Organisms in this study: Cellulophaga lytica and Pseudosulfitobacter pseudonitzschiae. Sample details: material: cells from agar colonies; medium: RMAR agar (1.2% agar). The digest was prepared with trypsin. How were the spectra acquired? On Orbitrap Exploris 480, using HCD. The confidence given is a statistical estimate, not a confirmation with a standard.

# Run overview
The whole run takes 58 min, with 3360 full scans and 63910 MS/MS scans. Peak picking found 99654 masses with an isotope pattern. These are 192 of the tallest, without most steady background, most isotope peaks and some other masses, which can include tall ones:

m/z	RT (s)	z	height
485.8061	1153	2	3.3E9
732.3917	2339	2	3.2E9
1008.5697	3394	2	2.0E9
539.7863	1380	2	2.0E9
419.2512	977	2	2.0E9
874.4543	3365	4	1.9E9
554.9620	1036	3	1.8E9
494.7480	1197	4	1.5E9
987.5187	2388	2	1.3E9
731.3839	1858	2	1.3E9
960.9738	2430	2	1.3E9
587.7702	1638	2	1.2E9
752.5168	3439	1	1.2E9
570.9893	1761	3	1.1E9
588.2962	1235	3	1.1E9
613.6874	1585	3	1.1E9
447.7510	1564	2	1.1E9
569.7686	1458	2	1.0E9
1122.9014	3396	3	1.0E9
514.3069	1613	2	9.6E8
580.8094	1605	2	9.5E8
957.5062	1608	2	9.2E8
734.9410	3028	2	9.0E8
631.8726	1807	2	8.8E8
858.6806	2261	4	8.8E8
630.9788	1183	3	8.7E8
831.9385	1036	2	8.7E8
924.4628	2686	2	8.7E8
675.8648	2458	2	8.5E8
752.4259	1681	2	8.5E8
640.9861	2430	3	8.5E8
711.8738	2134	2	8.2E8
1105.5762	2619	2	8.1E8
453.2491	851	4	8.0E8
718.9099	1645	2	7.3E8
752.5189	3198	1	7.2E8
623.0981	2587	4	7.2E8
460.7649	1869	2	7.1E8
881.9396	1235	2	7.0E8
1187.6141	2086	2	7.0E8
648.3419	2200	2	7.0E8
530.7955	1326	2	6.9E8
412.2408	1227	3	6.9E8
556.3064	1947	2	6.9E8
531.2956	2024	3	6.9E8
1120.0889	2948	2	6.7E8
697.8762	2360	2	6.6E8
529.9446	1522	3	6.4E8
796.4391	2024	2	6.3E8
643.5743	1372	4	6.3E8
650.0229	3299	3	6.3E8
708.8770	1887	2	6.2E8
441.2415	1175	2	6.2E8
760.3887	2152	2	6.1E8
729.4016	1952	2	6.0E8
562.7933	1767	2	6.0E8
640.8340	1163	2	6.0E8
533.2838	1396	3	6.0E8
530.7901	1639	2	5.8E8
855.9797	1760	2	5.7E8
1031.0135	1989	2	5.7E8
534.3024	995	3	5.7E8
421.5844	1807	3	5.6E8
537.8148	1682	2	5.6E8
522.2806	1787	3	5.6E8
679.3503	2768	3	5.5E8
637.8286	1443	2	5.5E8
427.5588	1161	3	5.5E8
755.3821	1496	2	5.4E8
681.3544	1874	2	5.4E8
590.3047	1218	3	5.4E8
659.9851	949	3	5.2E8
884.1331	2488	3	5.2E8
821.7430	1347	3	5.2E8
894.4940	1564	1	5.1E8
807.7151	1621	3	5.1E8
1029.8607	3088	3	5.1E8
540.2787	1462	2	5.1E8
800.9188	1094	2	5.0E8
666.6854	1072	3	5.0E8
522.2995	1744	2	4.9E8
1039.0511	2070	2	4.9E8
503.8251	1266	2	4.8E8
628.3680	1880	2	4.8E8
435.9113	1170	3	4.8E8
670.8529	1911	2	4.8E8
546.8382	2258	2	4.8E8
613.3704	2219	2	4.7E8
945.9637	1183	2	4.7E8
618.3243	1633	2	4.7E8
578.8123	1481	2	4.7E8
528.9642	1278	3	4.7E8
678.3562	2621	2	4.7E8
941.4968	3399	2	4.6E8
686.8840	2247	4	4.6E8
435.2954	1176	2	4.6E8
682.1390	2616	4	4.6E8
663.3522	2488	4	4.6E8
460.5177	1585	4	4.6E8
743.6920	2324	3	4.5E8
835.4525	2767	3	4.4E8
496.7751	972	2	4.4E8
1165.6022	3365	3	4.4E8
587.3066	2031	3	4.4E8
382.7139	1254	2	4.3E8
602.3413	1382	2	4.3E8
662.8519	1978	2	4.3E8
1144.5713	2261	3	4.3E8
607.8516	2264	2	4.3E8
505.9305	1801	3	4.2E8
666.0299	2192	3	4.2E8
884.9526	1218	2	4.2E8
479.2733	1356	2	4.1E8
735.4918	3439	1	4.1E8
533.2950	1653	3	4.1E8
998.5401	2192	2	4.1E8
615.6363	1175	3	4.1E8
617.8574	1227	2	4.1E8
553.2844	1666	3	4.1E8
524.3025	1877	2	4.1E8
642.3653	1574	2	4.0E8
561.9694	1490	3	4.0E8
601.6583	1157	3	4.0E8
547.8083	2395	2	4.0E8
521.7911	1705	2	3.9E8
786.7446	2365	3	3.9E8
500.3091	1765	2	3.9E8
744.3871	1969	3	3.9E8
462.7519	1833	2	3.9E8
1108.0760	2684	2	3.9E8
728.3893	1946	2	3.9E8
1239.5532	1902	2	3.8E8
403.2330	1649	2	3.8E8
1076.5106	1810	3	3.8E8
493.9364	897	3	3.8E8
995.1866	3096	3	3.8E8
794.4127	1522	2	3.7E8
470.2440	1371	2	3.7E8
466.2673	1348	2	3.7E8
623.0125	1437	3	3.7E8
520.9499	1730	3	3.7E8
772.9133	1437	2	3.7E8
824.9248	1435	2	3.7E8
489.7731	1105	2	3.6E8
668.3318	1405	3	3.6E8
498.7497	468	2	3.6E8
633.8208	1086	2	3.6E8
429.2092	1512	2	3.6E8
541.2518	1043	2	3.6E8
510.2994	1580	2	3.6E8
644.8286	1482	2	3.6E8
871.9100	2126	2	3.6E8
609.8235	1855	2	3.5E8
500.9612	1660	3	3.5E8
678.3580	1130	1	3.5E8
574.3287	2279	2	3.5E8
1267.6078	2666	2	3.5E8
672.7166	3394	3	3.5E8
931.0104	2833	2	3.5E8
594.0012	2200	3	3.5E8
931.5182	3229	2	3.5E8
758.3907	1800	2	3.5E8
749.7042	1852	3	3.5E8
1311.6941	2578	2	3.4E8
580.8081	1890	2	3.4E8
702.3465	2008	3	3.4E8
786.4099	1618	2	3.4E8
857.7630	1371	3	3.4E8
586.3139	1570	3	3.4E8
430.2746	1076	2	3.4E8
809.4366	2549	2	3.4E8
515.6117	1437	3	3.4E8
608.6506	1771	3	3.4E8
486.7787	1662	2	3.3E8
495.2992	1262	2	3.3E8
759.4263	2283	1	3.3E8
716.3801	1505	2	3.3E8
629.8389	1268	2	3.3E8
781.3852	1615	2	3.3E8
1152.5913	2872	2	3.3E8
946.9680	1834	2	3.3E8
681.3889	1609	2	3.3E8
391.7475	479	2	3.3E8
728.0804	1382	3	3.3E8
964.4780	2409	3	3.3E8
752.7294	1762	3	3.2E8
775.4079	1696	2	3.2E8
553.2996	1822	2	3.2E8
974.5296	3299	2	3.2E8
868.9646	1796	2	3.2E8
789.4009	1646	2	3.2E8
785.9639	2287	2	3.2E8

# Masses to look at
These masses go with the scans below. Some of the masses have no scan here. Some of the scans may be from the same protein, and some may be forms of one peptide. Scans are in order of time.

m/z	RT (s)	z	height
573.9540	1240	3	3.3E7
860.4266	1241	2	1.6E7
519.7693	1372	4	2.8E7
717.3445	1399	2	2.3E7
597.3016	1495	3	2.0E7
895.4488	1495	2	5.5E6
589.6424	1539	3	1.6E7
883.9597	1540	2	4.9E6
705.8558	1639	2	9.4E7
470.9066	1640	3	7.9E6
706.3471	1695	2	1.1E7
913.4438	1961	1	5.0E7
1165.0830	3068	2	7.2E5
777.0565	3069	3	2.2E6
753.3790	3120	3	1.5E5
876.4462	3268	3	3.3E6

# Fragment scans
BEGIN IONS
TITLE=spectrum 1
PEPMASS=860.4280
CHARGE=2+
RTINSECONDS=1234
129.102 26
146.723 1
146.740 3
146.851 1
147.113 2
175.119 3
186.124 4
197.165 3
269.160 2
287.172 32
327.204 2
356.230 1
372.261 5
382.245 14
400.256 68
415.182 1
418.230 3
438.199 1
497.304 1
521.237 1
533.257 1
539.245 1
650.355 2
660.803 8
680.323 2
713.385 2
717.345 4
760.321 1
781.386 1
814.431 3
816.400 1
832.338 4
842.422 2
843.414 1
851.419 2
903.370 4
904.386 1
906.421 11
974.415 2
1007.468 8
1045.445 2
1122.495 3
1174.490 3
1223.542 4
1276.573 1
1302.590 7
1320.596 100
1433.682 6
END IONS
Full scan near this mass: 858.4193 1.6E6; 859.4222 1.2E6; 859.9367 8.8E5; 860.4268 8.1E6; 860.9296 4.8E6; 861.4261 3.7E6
Top candidate: TGKIPTDTPEFDAAEK
Estimated probability: 99%
Source protein: succinate dehydrogenase (Celly_1407, F0RHX0)
Peaks accounted for: 129.102 -> y1-H2O, 147.113 -> y1, 186.124 -> internal GK, 269.160 -> b3-H2O, 287.172 -> b3, 372.261 -> a4, 382.245 -> b4-H2O, 400.256 -> b4, 415.182 -> internal PTDT, 418.230 -> y4, 497.304 -> b5, 533.257 -> y5, 660.803 -> y12(2+), 680.323 -> y6, 713.385 -> b7, 717.345 -> y13(2+), 781.386 -> y14(2+), 814.431 -> b8, 851.419 -> precursor-H2O(2+), 906.421 -> y8, 1007.468 -> y9, 1122.495 -> y10, 1223.542 -> y11, 1302.590 -> y12-H2O, 1320.596 -> y12, 1433.682 -> y13

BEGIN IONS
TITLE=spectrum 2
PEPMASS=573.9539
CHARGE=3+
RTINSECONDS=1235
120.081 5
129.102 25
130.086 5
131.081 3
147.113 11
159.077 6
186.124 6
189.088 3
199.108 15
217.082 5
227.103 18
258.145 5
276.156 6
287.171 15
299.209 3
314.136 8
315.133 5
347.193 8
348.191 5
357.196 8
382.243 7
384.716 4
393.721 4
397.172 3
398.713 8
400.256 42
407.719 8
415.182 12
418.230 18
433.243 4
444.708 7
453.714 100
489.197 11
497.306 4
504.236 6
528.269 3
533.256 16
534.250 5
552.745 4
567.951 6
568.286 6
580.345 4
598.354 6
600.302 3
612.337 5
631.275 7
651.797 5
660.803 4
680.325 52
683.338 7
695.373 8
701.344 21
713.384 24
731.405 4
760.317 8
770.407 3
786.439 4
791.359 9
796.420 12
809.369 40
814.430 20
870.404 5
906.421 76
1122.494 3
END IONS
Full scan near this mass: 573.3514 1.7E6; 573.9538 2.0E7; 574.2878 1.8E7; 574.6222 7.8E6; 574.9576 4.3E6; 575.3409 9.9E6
The same neutral mass as scan 1, at another charge and at about the same time. Recurring here: that scan's b8, y1, y4, y5, y6, y8, y10 and y12(2+).
Top candidate: TGKIPTDTPEFDAAEK
Estimated probability: 99%
Source protein: succinate dehydrogenase (Celly_1407, F0RHX0)
Peaks accounted for: 120.081 -> immonium F, 129.102 -> y1-H2O, 130.086 -> y1-NH3, 131.081 -> a2, 147.113 -> y1, 159.077 -> b2, 186.124 -> internal GK, 189.088 -> internal TD-CO, 199.108 -> internal PT, 217.082 -> internal TD, 227.103 -> internal PE, 258.145 -> y2-H2O, 276.156 -> y2, 287.171 -> b3, 299.209 -> internal GKI, 314.136 -> internal PTD, 347.193 -> y3, 348.191 -> b7-H2O(2+), 357.196 -> b7(2+), 382.243 -> b4-H2O, 398.713 -> b8-H2O(2+), 400.256 -> b4, 407.719 -> b8(2+), 415.182 -> internal PTDT, 418.230 -> y4, 444.708 -> y8-H2O(2+), 453.714 -> y8(2+), 489.197 -> internal PEFD, 497.306 -> b5, 504.236 -> y9(2+), 533.256 -> y5, 552.745 -> y10-H2O(2+), 567.951 -> precursor-H2O(3+), 568.286 -> precursor-H2O(3+) isotope, 580.345 -> b6-H2O, 598.354 -> b6, 631.275 -> internal PEFDAA, 651.797 -> y12-H2O(2+), 660.803 -> y12(2+), 680.325 -> y6, 695.373 -> b7-H2O, 713.384 -> b7, 786.439 -> a8, 791.359 -> y7-H2O, 796.420 -> b8-H2O, 809.369 -> y7, 814.430 -> b8, 906.421 -> y8, 1122.494 -> y10

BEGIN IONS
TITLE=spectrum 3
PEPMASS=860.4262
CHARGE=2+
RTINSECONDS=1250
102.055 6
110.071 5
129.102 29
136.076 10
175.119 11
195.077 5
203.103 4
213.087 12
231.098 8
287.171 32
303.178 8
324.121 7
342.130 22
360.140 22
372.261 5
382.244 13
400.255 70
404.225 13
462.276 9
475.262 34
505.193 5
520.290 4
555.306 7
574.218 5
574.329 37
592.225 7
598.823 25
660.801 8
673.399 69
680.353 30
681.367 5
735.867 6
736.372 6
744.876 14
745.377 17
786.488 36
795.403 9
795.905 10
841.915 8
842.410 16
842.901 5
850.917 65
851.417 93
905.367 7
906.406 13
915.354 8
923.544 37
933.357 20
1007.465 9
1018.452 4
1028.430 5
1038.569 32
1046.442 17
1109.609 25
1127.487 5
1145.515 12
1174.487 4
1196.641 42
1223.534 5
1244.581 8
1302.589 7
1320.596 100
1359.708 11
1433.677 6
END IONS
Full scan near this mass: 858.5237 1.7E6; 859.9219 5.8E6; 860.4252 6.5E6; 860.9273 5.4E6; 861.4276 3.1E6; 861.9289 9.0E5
Top candidate: ETEYSADHIVVATGAR at M+1
Estimated probability: 90%
Peaks accounted for: 102.055 -> a1, 110.071 -> immonium H, 136.076 -> immonium Y, 175.119 -> y1, 203.103 -> a2, 213.087 -> b2-H2O, 231.098 -> b2, 303.178 -> y3, 342.130 -> b3-H2O, 360.140 -> b3, 404.225 -> y4, 462.276 -> y9(2+), 475.262 -> y5, 505.193 -> b4-H2O, 555.306 -> y11(2+), 574.329 -> y6, 592.225 -> b5-H2O, 598.823 -> y12(2+), 673.399 -> y7, 680.353 -> y13(2+), 735.867 -> y14-H2O(2+), 736.372 -> y14-H2O(2+) isotope, 744.876 -> y14(2+), 745.377 -> y14(2+) isotope, 786.488 -> y8, 795.403 -> y15(2+), 795.905 -> y15(2+) isotope, 850.917 -> precursor-H2O(2+), 851.417 -> precursor-H2O(2+) isotope, 905.367 -> a8, 915.354 -> b8-H2O, 923.544 -> y9, 933.357 -> b8, 1018.452 -> a9, 1028.430 -> b9-H2O, 1038.569 -> y10, 1046.442 -> b9, 1109.609 -> y11, 1145.515 -> b10, 1196.641 -> y12, 1244.581 -> b11, 1359.708 -> y13

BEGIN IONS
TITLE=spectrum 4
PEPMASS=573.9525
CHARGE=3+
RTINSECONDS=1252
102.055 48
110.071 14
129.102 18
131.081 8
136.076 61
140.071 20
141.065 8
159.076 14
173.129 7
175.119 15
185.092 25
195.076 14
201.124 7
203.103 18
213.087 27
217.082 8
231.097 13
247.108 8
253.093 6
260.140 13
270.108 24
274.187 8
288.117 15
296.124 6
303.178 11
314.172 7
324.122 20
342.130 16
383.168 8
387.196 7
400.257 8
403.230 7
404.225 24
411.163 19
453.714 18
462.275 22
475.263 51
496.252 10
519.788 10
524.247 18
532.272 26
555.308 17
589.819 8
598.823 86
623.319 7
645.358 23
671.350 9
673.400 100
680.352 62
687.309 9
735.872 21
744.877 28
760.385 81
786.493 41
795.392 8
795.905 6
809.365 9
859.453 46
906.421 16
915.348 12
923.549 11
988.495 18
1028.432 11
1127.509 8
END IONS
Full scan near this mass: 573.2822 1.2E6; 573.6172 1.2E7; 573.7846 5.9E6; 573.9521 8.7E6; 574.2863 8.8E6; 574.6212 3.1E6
Top candidate: ETEYSADHIVVATGAR at M+1
Estimated probability: 90%
Peaks accounted for: 102.055 -> a1, 110.071 -> immonium H, 136.076 -> immonium Y, 175.119 -> y1, 203.103 -> a2, 213.087 -> b2-H2O, 231.097 -> b2, 253.093 -> internal DH, 303.178 -> y3, 342.130 -> b3-H2O, 387.196 -> y4-NH3, 404.225 -> y4, 411.163 -> internal SADH, 462.275 -> y9(2+), 475.263 -> y5, 519.788 -> y10(2+), 555.308 -> y11(2+), 589.819 -> y12-H2O(2+), 598.823 -> y12(2+), 671.350 -> y13-H2O(2+), 673.400 -> y7, 680.352 -> y13(2+), 735.872 -> y14-H2O(2+), 744.877 -> y14(2+), 915.348 -> b8-H2O, 923.549 -> y9, 1028.432 -> b9-H2O, 1127.509 -> b10-H2O
Probably co-isolated: ASEVDIEEVR/2 at m/z 573.78, with 159.076 -> b2, 274.187 -> y2, 288.117 -> b3, 403.230 -> y3, 532.272 -> y4, 645.358 -> y5, 760.385 -> y6, 859.453 -> y7, 988.495 -> y8

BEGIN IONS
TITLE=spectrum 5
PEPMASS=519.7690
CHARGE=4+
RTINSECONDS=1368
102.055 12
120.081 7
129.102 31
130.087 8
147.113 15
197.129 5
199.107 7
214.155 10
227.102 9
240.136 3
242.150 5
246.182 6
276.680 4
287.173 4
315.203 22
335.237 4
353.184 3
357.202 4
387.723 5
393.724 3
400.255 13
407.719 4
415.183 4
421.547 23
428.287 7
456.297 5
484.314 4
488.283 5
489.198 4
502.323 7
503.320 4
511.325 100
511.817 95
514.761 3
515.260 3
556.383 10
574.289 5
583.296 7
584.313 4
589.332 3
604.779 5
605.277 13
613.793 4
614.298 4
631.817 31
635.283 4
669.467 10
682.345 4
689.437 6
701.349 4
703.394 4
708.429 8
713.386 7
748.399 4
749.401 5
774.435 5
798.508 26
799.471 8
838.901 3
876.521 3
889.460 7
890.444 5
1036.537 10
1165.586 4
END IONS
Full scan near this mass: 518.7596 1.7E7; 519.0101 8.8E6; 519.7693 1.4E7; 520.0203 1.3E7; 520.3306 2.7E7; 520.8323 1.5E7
Against scan 1, the neutral mass is about 356.21 Da heavier. Recurring here: scan 1's b3, b4, b7 and y1. Shifted by that mass, divided by the ion's charge: scan 1's y4 to 774.435 (y7 here), y5 to 889.460 (y8 here), y6 to 1036.537 (y9 here), y12(2+) to 838.901 (y15(2+) here).
Top candidate: TGKIPTDTPEFDAAEKEVK
Estimated probability: 99%
Source protein: succinate dehydrogenase (Celly_1407, F0RHX0)
Peaks accounted for: 102.055 -> immonium E, 120.081 -> immonium F, 129.102 -> y1-H2O, 130.087 -> y1-NH3, 147.113 -> y1, 246.182 -> y2, 287.173 -> b3, 357.202 -> b7(2+), 387.723 -> y7(2+), 400.255 -> b4, 407.719 -> b8(2+), 415.183 -> internal PTDT, 421.547 -> y11(3+), 489.198 -> internal PEFD, 503.320 -> y4, 515.260 -> precursor-H2O(4+), 574.289 -> y10-H2O(2+), 583.296 -> y10(2+), 631.817 -> y11(2+), 682.345 -> y12(2+), 703.394 -> y6, 713.386 -> b7, 774.435 -> y7, 838.901 -> y15(2+), 889.460 -> y8, 1036.537 -> y9, 1165.586 -> y10
Probably co-isolated: QLEIKIPAK/2 at m/z 520.33, with 242.150 -> b2, 315.203 -> y3, 428.287 -> y4, 556.383 -> y5, 669.467 -> y6, 798.508 -> y7

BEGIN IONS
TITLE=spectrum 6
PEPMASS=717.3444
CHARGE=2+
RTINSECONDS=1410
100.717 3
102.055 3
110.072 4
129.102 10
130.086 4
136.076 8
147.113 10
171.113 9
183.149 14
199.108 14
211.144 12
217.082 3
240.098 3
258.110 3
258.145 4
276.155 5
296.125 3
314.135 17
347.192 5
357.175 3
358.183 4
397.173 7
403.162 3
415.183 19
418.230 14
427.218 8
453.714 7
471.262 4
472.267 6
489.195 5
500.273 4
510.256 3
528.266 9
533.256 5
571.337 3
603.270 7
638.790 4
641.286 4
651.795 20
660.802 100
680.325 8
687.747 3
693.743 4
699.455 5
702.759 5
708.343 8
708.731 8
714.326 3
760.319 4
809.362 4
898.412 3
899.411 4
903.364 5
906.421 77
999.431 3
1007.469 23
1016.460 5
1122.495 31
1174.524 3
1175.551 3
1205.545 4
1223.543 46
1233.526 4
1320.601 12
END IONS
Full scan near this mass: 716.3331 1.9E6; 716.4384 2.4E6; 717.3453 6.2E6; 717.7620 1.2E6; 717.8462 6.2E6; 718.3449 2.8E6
Compared with scan 2, the neutral mass is about 286.17 Da lighter. The peaks in common include that scan's y4, y5, y6, y7, y8, y8(2+), y10 and y12(2+). Shifted by that mass: scan 2's b5 to 211.144 (b2 here), b7 to 427.218 (b4 here), b8 to 528.266 (b5 here).
Top candidate: IPTDTPEFDAAEK
Estimated probability: 99%
Source protein: succinate dehydrogenase (Celly_1407, F0RHX0)
Peaks accounted for: 102.055 -> immonium E, 129.102 -> y1-H2O, 130.086 -> y1-NH3, 147.113 -> y1, 171.113 -> internal PT-CO, 183.149 -> a2, 199.108 -> internal PT, 211.144 -> b2, 217.082 -> internal TD, 258.110 -> internal DAA, 258.145 -> y2-H2O, 276.155 -> y2, 296.125 -> internal PTD-H2O, 314.135 -> internal PTD, 347.192 -> y3, 415.183 -> internal PTDT, 418.230 -> y4, 427.218 -> b4, 453.714 -> y8(2+), 489.195 -> internal PEFD, 500.273 -> a5, 510.256 -> b5-H2O, 528.266 -> b5, 533.256 -> y5, 603.270 -> y11-H2O(2+), 651.795 -> y12-H2O(2+), 660.802 -> y12(2+), 680.325 -> y6, 708.343 -> precursor-H2O(2+), 809.362 -> y7, 906.421 -> y8, 1007.469 -> y9, 1016.460 -> b9, 1122.495 -> y10, 1223.543 -> y11, 1320.601 -> y12

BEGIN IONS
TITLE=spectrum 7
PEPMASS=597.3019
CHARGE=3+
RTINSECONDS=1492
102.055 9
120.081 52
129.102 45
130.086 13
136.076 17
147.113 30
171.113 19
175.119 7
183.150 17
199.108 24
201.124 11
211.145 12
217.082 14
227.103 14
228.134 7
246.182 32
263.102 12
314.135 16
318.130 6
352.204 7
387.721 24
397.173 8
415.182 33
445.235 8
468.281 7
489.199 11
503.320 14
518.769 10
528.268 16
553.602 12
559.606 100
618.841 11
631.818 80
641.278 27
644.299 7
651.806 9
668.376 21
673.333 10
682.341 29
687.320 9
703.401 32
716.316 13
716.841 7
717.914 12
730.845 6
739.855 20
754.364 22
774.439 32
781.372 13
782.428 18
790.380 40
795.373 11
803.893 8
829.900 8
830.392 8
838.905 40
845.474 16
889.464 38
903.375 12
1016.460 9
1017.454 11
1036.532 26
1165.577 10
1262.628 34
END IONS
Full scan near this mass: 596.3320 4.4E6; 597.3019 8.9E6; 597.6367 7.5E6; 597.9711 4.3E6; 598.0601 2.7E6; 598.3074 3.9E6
Relative to scan 5, this peptide measures about 286.16 Da lighter. Shared peaks include scan 5's y7, y7(2+), y8, y9, y10, y11(2+), y12(2+) and y15(2+).
Top candidate: IPTDTPEFDAAEKEVK
Estimated probability: 99%
Source protein: succinate dehydrogenase (Celly_1407, F0RHX0)
Peaks accounted for: 102.055 -> immonium E, 120.081 -> immonium F, 129.102 -> y1-H2O, 130.086 -> y1-NH3, 147.113 -> y1, 171.113 -> internal PT-CO, 183.150 -> a2, 199.108 -> internal PT, 211.145 -> b2, 217.082 -> internal TD, 227.103 -> internal PE, 246.182 -> y2, 263.102 -> internal FD, 314.135 -> internal PTD, 318.130 -> internal TDT, 352.204 -> y6(2+), 387.721 -> y7(2+), 415.182 -> internal PTDT, 445.235 -> y8(2+), 489.199 -> internal PEFD, 503.320 -> y4, 518.769 -> y9(2+), 528.268 -> b5, 559.606 -> y15(3+), 631.818 -> y11(2+), 641.278 -> internal PTDTPE, 673.333 -> y12-H2O(2+), 682.341 -> y12(2+), 703.401 -> y6, 730.845 -> y13-H2O(2+), 739.855 -> y13(2+), 754.364 -> b7, 774.439 -> y7, 781.372 -> y14-H2O(2+), 790.380 -> y14(2+), 829.900 -> y15-H2O(2+), 830.392 -> y15-NH3(2+), 838.905 -> y15(2+), 889.464 -> y8, 1016.460 -> b9, 1017.454 -> b9 isotope, 1036.532 -> y9, 1165.577 -> y10, 1262.628 -> y11

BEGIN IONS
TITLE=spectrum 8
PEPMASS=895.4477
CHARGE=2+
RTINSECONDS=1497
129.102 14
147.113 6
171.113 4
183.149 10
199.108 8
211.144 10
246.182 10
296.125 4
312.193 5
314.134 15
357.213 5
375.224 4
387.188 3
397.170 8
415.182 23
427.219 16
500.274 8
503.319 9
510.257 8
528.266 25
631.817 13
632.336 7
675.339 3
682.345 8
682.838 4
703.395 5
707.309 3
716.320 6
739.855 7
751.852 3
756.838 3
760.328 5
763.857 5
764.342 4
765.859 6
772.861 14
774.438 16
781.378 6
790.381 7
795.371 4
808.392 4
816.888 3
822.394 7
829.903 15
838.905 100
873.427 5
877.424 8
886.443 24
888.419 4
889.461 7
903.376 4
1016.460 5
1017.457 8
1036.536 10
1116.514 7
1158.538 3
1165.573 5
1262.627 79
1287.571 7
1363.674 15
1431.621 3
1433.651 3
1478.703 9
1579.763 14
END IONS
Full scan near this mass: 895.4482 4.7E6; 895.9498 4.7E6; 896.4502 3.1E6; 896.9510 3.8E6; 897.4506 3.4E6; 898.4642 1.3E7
The same neutral mass as scan 7, in a different charge state and at about the same time. Recurring here: that scan's y9, y10, y11, y11(2+), y12(2+), y13(2+), y14(2+) and y15(2+).
Top candidate: IPTDTPEFDAAEKEVK
Estimated probability: 99%
Source protein: succinate dehydrogenase (Celly_1407, F0RHX0)
Peaks accounted for: 129.102 -> y1-H2O, 147.113 -> y1, 171.113 -> internal PT-CO, 183.149 -> a2, 199.108 -> internal PT, 211.144 -> b2, 246.182 -> y2, 296.125 -> internal PTD-H2O, 312.193 -> b3, 314.134 -> internal PTD, 357.213 -> y3-H2O, 375.224 -> y3, 387.188 -> internal EKE, 415.182 -> internal PTDT, 427.219 -> b4, 500.274 -> a5, 503.319 -> y4, 510.257 -> b5-H2O, 528.266 -> b5, 631.817 -> y11(2+), 682.345 -> y12(2+), 703.395 -> y6, 739.855 -> y13(2+), 763.857 -> b14-H2O(2+), 764.342 -> b14-NH3(2+), 772.861 -> b14(2+), 774.438 -> y7, 781.378 -> y14-H2O(2+), 790.381 -> y14(2+), 822.394 -> b15(2+), 829.903 -> y15-H2O(2+), 838.905 -> y15(2+), 886.443 -> precursor-H2O(2+), 889.461 -> y8, 1016.460 -> b9, 1036.536 -> y9, 1158.538 -> b11, 1165.573 -> y10, 1262.627 -> y11, 1287.571 -> b12, 1363.674 -> y12, 1478.703 -> y13, 1579.763 -> y14

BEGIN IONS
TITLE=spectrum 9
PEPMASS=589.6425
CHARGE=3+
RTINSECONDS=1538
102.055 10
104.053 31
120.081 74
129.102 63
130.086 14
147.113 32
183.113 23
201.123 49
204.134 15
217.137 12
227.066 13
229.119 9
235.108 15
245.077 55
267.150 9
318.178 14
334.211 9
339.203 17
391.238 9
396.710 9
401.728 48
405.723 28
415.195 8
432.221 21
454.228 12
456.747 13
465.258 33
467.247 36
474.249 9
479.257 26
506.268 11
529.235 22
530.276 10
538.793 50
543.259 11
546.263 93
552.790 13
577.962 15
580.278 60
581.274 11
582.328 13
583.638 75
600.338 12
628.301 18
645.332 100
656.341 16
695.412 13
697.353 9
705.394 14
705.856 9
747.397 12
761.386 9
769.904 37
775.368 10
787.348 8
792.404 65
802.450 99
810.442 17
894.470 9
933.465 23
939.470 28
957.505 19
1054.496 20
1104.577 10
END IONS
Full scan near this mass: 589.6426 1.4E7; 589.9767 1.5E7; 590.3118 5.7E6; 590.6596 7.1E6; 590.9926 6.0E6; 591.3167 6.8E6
Top candidate: EVKDKIDFFVNNNGK
Estimated probability: 99%
Source protein: succinate dehydrogenase (Celly_1407, F0RHX0)
Peaks accounted for: 102.055 -> a1, 120.081 -> immonium F, 129.102 -> y1-H2O, 130.086 -> y1-NH3, 147.113 -> y1, 201.123 -> a2, 204.134 -> y2, 229.119 -> b2, 318.178 -> y3, 339.203 -> b3-H2O, 396.710 -> y7(2+), 405.723 -> b7-H2O(2+), 415.195 -> y4-NH3, 432.221 -> y4, 454.228 -> b4-H2O, 479.257 -> b8-H2O(2+), 529.235 -> y5-NH3, 546.263 -> y5, 552.790 -> b9-H2O(2+), 582.328 -> b5-H2O, 583.638 -> precursor-H2O(3+), 600.338 -> b5, 628.301 -> y6-NH3, 645.332 -> y6, 695.412 -> b6-H2O, 705.856 -> y12(2+), 761.386 -> y13-NH3(2+), 769.904 -> y13(2+), 775.368 -> y7-NH3, 792.404 -> y7, 810.442 -> b7-H2O, 939.470 -> y8, 957.505 -> b8-H2O, 1054.496 -> y9, 1104.577 -> b9-H2O

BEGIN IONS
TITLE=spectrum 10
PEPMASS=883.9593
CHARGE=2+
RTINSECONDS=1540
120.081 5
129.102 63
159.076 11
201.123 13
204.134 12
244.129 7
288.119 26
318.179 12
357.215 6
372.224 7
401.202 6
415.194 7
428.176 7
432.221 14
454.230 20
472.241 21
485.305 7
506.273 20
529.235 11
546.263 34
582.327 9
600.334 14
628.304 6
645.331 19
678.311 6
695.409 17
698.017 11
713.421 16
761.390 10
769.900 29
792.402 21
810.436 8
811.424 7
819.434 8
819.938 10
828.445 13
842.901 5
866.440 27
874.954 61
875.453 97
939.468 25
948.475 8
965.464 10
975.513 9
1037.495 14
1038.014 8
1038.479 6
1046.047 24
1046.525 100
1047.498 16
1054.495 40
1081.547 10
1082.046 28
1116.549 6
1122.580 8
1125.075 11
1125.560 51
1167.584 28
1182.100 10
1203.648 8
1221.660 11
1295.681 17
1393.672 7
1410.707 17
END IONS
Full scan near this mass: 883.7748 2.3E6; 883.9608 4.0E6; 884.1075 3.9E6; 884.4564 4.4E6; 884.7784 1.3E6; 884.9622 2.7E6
The same neutral mass as scan 9, in a different charge state and at about the same time. The peaks in common include that scan's y3, y4, y5, y6, y7, y8, y9 and y13(2+).
Top candidate: EVKDKIDFFVNNNGK
Estimated probability: 99%
Source protein: succinate dehydrogenase (Celly_1407, F0RHX0)
Peaks accounted for: 120.081 -> immonium F, 129.102 -> y1-H2O, 201.123 -> a2, 204.134 -> y2, 244.129 -> internal KD, 318.179 -> y3, 357.215 -> b3, 372.224 -> internal KDK, 415.194 -> y4-NH3, 432.221 -> y4, 454.230 -> b4-H2O, 472.241 -> b4, 485.305 -> internal KDKI, 529.235 -> y5-NH3, 546.263 -> y5, 582.327 -> b5-H2O, 600.334 -> b5, 628.304 -> y6-NH3, 645.331 -> y6, 695.409 -> b6-H2O, 713.421 -> b6, 761.390 -> y13-NH3(2+), 769.900 -> y13(2+), 792.402 -> y7, 810.436 -> b7-H2O, 811.424 -> b7-NH3, 819.434 -> y14(2+), 819.938 -> y14(2+) isotope, 828.445 -> b7, 874.954 -> precursor-H2O(2+), 875.453 -> precursor-NH3(2+), 939.468 -> y8, 975.513 -> b8, 1054.495 -> y9, 1122.580 -> b9, 1167.584 -> y10, 1203.648 -> b10-H2O, 1221.660 -> b10, 1295.681 -> y11, 1393.672 -> y12-NH3, 1410.707 -> y12
Probably co-isolated: TGELSAPVVLGRDHHDVSGTDSPFR/3 at m/z 883.78, with 159.076 -> b2, 288.119 -> b3, 401.202 -> b4, 506.273 -> y4, 965.464 -> y9

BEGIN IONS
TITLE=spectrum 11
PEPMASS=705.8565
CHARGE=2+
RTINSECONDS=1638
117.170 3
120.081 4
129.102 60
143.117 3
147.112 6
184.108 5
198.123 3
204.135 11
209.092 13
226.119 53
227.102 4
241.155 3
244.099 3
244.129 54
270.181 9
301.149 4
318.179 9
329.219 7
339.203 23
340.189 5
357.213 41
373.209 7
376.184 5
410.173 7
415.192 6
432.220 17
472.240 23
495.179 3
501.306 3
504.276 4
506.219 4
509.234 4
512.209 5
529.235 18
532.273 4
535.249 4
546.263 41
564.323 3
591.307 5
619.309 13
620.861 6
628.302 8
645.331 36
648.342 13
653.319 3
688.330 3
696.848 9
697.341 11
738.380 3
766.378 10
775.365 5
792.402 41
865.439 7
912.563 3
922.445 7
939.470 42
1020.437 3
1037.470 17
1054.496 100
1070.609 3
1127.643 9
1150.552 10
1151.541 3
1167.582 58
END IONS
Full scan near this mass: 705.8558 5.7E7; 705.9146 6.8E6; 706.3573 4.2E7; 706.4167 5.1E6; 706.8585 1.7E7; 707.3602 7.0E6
Relative to scan 10, the neutral mass is about 356.21 Da lighter. Recurring here: scan 10's y3, y4, y5, y6, y7, y8, y9 and y10. Moved by the same mass: scan 10's b5 to 244.129 (b2 here), b6 to 357.213 (b3 here), b7 to 472.240 (b4 here), b8 to 619.309 (b5 here), b9 to 766.378 (b6 here).
Top candidate: DKIDFFVNNNGK
Estimated probability: 99%
Source protein: succinate dehydrogenase (Celly_1407, F0RHX0)
Peaks accounted for: 120.081 -> immonium F, 129.102 -> y1-H2O, 147.112 -> y1, 204.135 -> y2, 226.119 -> b2-H2O, 227.102 -> b2-NH3, 244.129 -> b2, 301.149 -> y3-NH3, 318.179 -> y3, 329.219 -> a3, 339.203 -> b3-H2O, 340.189 -> b3-NH3, 357.213 -> b3, 376.184 -> internal IDF, 410.173 -> internal DFF, 415.192 -> y4-NH3, 432.220 -> y4, 472.240 -> b4, 529.235 -> y5-NH3, 546.263 -> y5, 619.309 -> b5, 628.302 -> y6-NH3, 645.331 -> y6, 648.342 -> y11(2+), 696.848 -> precursor-H2O(2+), 697.341 -> precursor-NH3(2+), 738.380 -> a6, 766.378 -> b6, 792.402 -> y7, 865.439 -> b7, 922.445 -> y8-NH3, 939.470 -> y8, 1037.470 -> y9-NH3, 1054.496 -> y9, 1150.552 -> y10-NH3, 1167.582 -> y10

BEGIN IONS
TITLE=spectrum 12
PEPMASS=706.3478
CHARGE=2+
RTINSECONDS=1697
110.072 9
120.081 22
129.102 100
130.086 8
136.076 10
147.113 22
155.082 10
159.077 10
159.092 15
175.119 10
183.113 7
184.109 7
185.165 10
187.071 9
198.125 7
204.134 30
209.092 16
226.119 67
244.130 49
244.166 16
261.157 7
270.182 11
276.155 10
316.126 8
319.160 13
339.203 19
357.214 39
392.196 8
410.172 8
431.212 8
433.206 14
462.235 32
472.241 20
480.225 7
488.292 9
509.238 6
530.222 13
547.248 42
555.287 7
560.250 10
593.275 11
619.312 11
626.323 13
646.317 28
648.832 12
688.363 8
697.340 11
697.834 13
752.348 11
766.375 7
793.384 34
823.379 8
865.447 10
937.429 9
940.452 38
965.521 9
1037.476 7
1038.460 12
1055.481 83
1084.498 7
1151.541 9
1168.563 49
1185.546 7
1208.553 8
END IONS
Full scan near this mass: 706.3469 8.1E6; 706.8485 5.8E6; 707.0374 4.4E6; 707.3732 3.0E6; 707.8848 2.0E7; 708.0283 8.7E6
Relative to scan 11, this peptide measures about 0.98 Da heavier. Shared peaks include scan 11's b2, b3, b4, b5, b6, b7, y1 and y2. Moved by the same mass: scan 11's y3 to 319.160, y4 to 433.206, y5 to 547.248, y6 to 646.317, y7 to 793.384.
Top candidate: DKIDFFVNNN[Deamidated]GK
Estimated probability: 99%
Source protein: succinate dehydrogenase (Celly_1407, F0RHX0)
Peaks accounted for: 120.081 -> immonium F, 129.102 -> y1-H2O, 130.086 -> y1-NH3, 147.113 -> y1, 204.134 -> y2, 226.119 -> b2-H2O, 244.130 -> b2, 319.160 -> y3, 339.203 -> b3-H2O, 357.214 -> b3, 410.172 -> internal DFF, 433.206 -> y4, 472.241 -> b4, 509.238 -> internal DFFV, 530.222 -> y5-NH3, 547.248 -> y5, 619.312 -> b5, 646.317 -> y6, 648.832 -> y11(2+), 697.340 -> precursor-H2O(2+), 697.834 -> precursor-NH3(2+), 766.375 -> b6, 793.384 -> y7, 865.447 -> b7, 940.452 -> y8, 1037.476 -> y9-H2O, 1038.460 -> y9-NH3, 1055.481 -> y9, 1151.541 -> y10-NH3, 1168.563 -> y10, 1208.553 -> b10

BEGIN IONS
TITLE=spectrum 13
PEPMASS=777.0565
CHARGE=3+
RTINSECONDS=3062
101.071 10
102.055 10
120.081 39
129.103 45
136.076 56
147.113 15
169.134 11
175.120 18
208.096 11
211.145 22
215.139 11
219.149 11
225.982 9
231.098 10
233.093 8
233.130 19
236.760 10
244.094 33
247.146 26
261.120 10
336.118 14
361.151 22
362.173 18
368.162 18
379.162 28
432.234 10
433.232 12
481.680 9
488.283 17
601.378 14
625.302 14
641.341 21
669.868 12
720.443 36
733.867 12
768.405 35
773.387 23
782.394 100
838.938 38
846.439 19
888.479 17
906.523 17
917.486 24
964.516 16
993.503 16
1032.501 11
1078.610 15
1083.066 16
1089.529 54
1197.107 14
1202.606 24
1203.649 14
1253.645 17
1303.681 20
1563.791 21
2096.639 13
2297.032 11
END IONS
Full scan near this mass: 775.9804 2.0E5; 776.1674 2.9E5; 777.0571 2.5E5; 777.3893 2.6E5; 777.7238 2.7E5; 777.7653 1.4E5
Top candidate: ADGYFVLPYTIGDYLSHEIR
Estimated probability: 99%
Source protein: succinate dehydrogenase (Celly_1407, F0RHX0)
Peaks accounted for: 102.055 -> immonium E, 120.081 -> immonium F, 136.076 -> immonium Y, 175.120 -> y1, 211.145 -> internal LP, 215.139 -> internal TI, 219.149 -> internal FV-CO, 244.094 -> b3, 247.146 -> internal FV, 336.118 -> internal DGY, 362.173 -> internal PYT, 368.162 -> internal GYF, 641.341 -> y5, 733.867 -> y12(2+), 773.387 -> y13-H2O(2+), 782.394 -> y13(2+), 838.938 -> y14(2+), 888.479 -> y15(2+), 917.486 -> y7, 1032.501 -> y8, 1089.529 -> y9, 1202.606 -> y10, 1303.681 -> y11, 1563.791 -> y13

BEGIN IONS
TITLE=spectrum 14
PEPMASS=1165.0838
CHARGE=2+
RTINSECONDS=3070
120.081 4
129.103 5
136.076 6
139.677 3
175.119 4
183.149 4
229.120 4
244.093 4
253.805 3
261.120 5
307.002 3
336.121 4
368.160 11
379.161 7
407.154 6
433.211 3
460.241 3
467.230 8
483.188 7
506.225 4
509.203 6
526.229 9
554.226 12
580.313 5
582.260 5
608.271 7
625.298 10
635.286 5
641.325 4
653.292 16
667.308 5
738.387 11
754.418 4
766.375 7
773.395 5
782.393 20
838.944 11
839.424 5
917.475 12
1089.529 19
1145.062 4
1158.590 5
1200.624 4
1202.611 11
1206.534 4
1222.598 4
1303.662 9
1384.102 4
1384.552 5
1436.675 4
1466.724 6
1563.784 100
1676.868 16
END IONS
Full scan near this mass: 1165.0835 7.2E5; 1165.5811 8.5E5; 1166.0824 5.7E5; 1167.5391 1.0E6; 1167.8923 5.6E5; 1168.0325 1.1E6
The same neutral mass as scan 13, in a different charge state and at about the same time. Shared peaks include that scan's y1, y7, y9, y10, y11, y13, y13(2+) and y14(2+).
Top candidate: ADGYFVLPYTIGDYLSHEIR
Estimated probability: 99%
Source protein: succinate dehydrogenase (Celly_1407, F0RHX0)
Peaks accounted for: 120.081 -> immonium F, 136.076 -> immonium Y, 175.119 -> y1, 244.093 -> b3, 368.160 -> internal GYF, 379.161 -> a4, 407.154 -> b4, 467.230 -> internal GYFV, 483.188 -> internal DGYF, 526.229 -> a5, 554.226 -> b5, 625.298 -> a6, 635.286 -> b6-H2O, 641.325 -> y5, 653.292 -> b6, 754.418 -> y6, 766.375 -> b7, 773.395 -> y13-H2O(2+), 782.393 -> y13(2+), 838.944 -> y14(2+), 917.475 -> y7, 1089.529 -> y9, 1202.611 -> y10, 1222.598 -> b11-H2O, 1303.662 -> y11, 1466.724 -> y12, 1563.784 -> y13, 1676.868 -> y14

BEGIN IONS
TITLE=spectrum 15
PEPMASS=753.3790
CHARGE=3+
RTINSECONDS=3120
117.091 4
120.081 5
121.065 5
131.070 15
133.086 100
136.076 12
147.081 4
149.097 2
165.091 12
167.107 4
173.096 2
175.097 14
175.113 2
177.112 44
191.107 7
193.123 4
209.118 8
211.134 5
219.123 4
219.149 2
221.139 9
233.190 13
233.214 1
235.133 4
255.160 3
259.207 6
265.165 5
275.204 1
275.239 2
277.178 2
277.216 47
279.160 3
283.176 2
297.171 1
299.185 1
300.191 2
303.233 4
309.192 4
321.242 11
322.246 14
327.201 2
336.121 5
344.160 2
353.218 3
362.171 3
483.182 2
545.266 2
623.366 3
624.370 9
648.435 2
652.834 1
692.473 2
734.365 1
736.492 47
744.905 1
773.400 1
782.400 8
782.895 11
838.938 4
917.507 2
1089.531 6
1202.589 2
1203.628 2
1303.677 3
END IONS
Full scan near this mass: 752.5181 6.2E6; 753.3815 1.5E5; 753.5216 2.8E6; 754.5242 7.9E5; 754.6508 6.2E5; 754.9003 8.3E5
Top candidate: DGYFVLPYTIGDYLSHEIR
Estimated probability: 45%
Other possibilities: something unlisted, 55%
Source protein: succinate dehydrogenase (Celly_1407, F0RHX0), if the peptide is right
Peaks accounted for: 120.081 -> immonium F, 136.076 -> immonium Y, 336.121 -> b3, 483.182 -> b4, 545.266 -> y9(2+), 773.400 -> y13-H2O(2+), 782.400 -> y13(2+), 782.895 -> y13(2+) isotope, 838.938 -> y14(2+), 1089.531 -> y9, 1303.677 -> y11

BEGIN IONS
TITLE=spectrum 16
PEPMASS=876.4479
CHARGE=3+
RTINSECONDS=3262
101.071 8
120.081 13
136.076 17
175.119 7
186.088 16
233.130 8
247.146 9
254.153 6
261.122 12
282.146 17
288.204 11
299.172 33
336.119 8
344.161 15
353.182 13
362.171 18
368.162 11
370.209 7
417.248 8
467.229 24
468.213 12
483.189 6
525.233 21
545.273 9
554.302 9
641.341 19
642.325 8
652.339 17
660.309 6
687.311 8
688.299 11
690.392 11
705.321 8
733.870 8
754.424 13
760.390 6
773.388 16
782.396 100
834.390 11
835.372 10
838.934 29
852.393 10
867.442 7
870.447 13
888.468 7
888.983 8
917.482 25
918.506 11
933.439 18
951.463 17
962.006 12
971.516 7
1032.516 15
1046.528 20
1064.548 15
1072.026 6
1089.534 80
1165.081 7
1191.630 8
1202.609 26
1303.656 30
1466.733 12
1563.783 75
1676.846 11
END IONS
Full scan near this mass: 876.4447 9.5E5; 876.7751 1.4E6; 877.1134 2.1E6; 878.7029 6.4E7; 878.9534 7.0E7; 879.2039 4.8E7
Relative to scan 14, the neutral mass is about 298.17 Da heavier. Shared peaks include that scan's y9, y10, y11, y12, y13, y13(2+), y14 and y14(2+). Shifted by that mass: scan 14's b4 to 705.321 (b7 here), b5 to 852.393 (b8 here), b6 to 951.463 (b9 here), b7 to 1064.548 (b10 here).
Top candidate: QGLADGYFVLPYTIGDYLSHEIR
Estimated probability: 99%
Source protein: succinate dehydrogenase (Celly_1407, F0RHX0)
Peaks accounted for: 101.071 -> a1, 120.081 -> immonium F, 136.076 -> immonium Y, 175.119 -> y1, 186.088 -> b2, 233.130 -> internal PY-CO, 247.146 -> internal FV, 261.122 -> internal PY, 282.146 -> b3-NH3, 288.204 -> y2, 299.172 -> b3, 336.119 -> internal DGY, 344.161 -> internal PYT-H2O, 353.182 -> b4-NH3, 362.171 -> internal PYT, 368.162 -> internal GYF, 370.209 -> b4, 417.248 -> y3, 467.229 -> b5-H2O, 468.213 -> b5-NH3, 483.189 -> internal DGYF, 525.233 -> b6-NH3, 545.273 -> y9(2+), 554.302 -> y4, 641.341 -> y5, 652.339 -> y11(2+), 687.311 -> b7-H2O, 688.299 -> b7-NH3, 705.321 -> b7, 733.870 -> y12(2+), 754.424 -> y6, 773.388 -> y13-H2O(2+), 782.396 -> y13(2+), 834.390 -> b8-H2O, 835.372 -> b8-NH3, 838.934 -> y14(2+), 852.393 -> b8, 870.447 -> precursor-H2O(3+), 888.468 -> y15(2+), 917.482 -> y7, 933.439 -> b9-H2O, 951.463 -> b9, 962.006 -> y16(2+), 1032.516 -> y8, 1046.528 -> b10-H2O, 1064.548 -> b10, 1072.026 -> y18(2+), 1089.534 -> y9, 1165.081 -> y20(2+), 1202.609 -> y10, 1303.656 -> y11, 1466.733 -> y12, 1563.783 -> y13, 1676.846 -> y14

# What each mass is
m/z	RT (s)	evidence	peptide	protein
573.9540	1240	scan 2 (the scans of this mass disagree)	TGKIPTDTPEFDAAEK	succinate dehydrogenase (F0RHX0)
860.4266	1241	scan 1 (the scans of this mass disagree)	TGKIPTDTPEFDAAEK	succinate dehydrogenase (F0RHX0)
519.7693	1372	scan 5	TGKIPTDTPEFDAAEKEVK	succinate dehydrogenase (F0RHX0)
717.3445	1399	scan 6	IPTDTPEFDAAEK	succinate dehydrogenase (F0RHX0)
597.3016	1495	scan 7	IPTDTPEFDAAEKEVK	succinate dehydrogenase (F0RHX0)
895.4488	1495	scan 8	IPTDTPEFDAAEKEVK	succinate dehydrogenase (F0RHX0)
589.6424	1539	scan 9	EVKDKIDFFVNNNGK	succinate dehydrogenase (F0RHX0)
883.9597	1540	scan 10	EVKDKIDFFVNNNGK	succinate dehydrogenase (F0RHX0)
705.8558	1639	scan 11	DKIDFFVNNNGK	succinate dehydrogenase (F0RHX0)
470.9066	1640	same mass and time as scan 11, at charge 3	DKIDFFVNNNGK	succinate dehydrogenase (F0RHX0)
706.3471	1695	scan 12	DKIDFFVNNN[Deamidated]GK	succinate dehydrogenase (F0RHX0)
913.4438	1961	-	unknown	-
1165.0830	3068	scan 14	ADGYFVLPYTIGDYLSHEIR	succinate dehydrogenase (F0RHX0)
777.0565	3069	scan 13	ADGYFVLPYTIGDYLSHEIR	succinate dehydrogenase (F0RHX0)
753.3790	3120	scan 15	DGYFVLPYTIGDYLSHEIR (only a guess)	succinate dehydrogenase (F0RHX0), if the peptide is right
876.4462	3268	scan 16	QGLADGYFVLPYTIGDYLSHEIR	succinate dehydrogenase (F0RHX0)

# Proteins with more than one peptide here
- Scans 1, 2, 5, 6, 7, 8, 9, 10, 11, 12, 13, 14 and 16: 8 peptides of succinate dehydrogenase (Celly_1407, F0RHX0). These scans cover residues 472-525 of its 671 residues. Scan 15 may belong here too.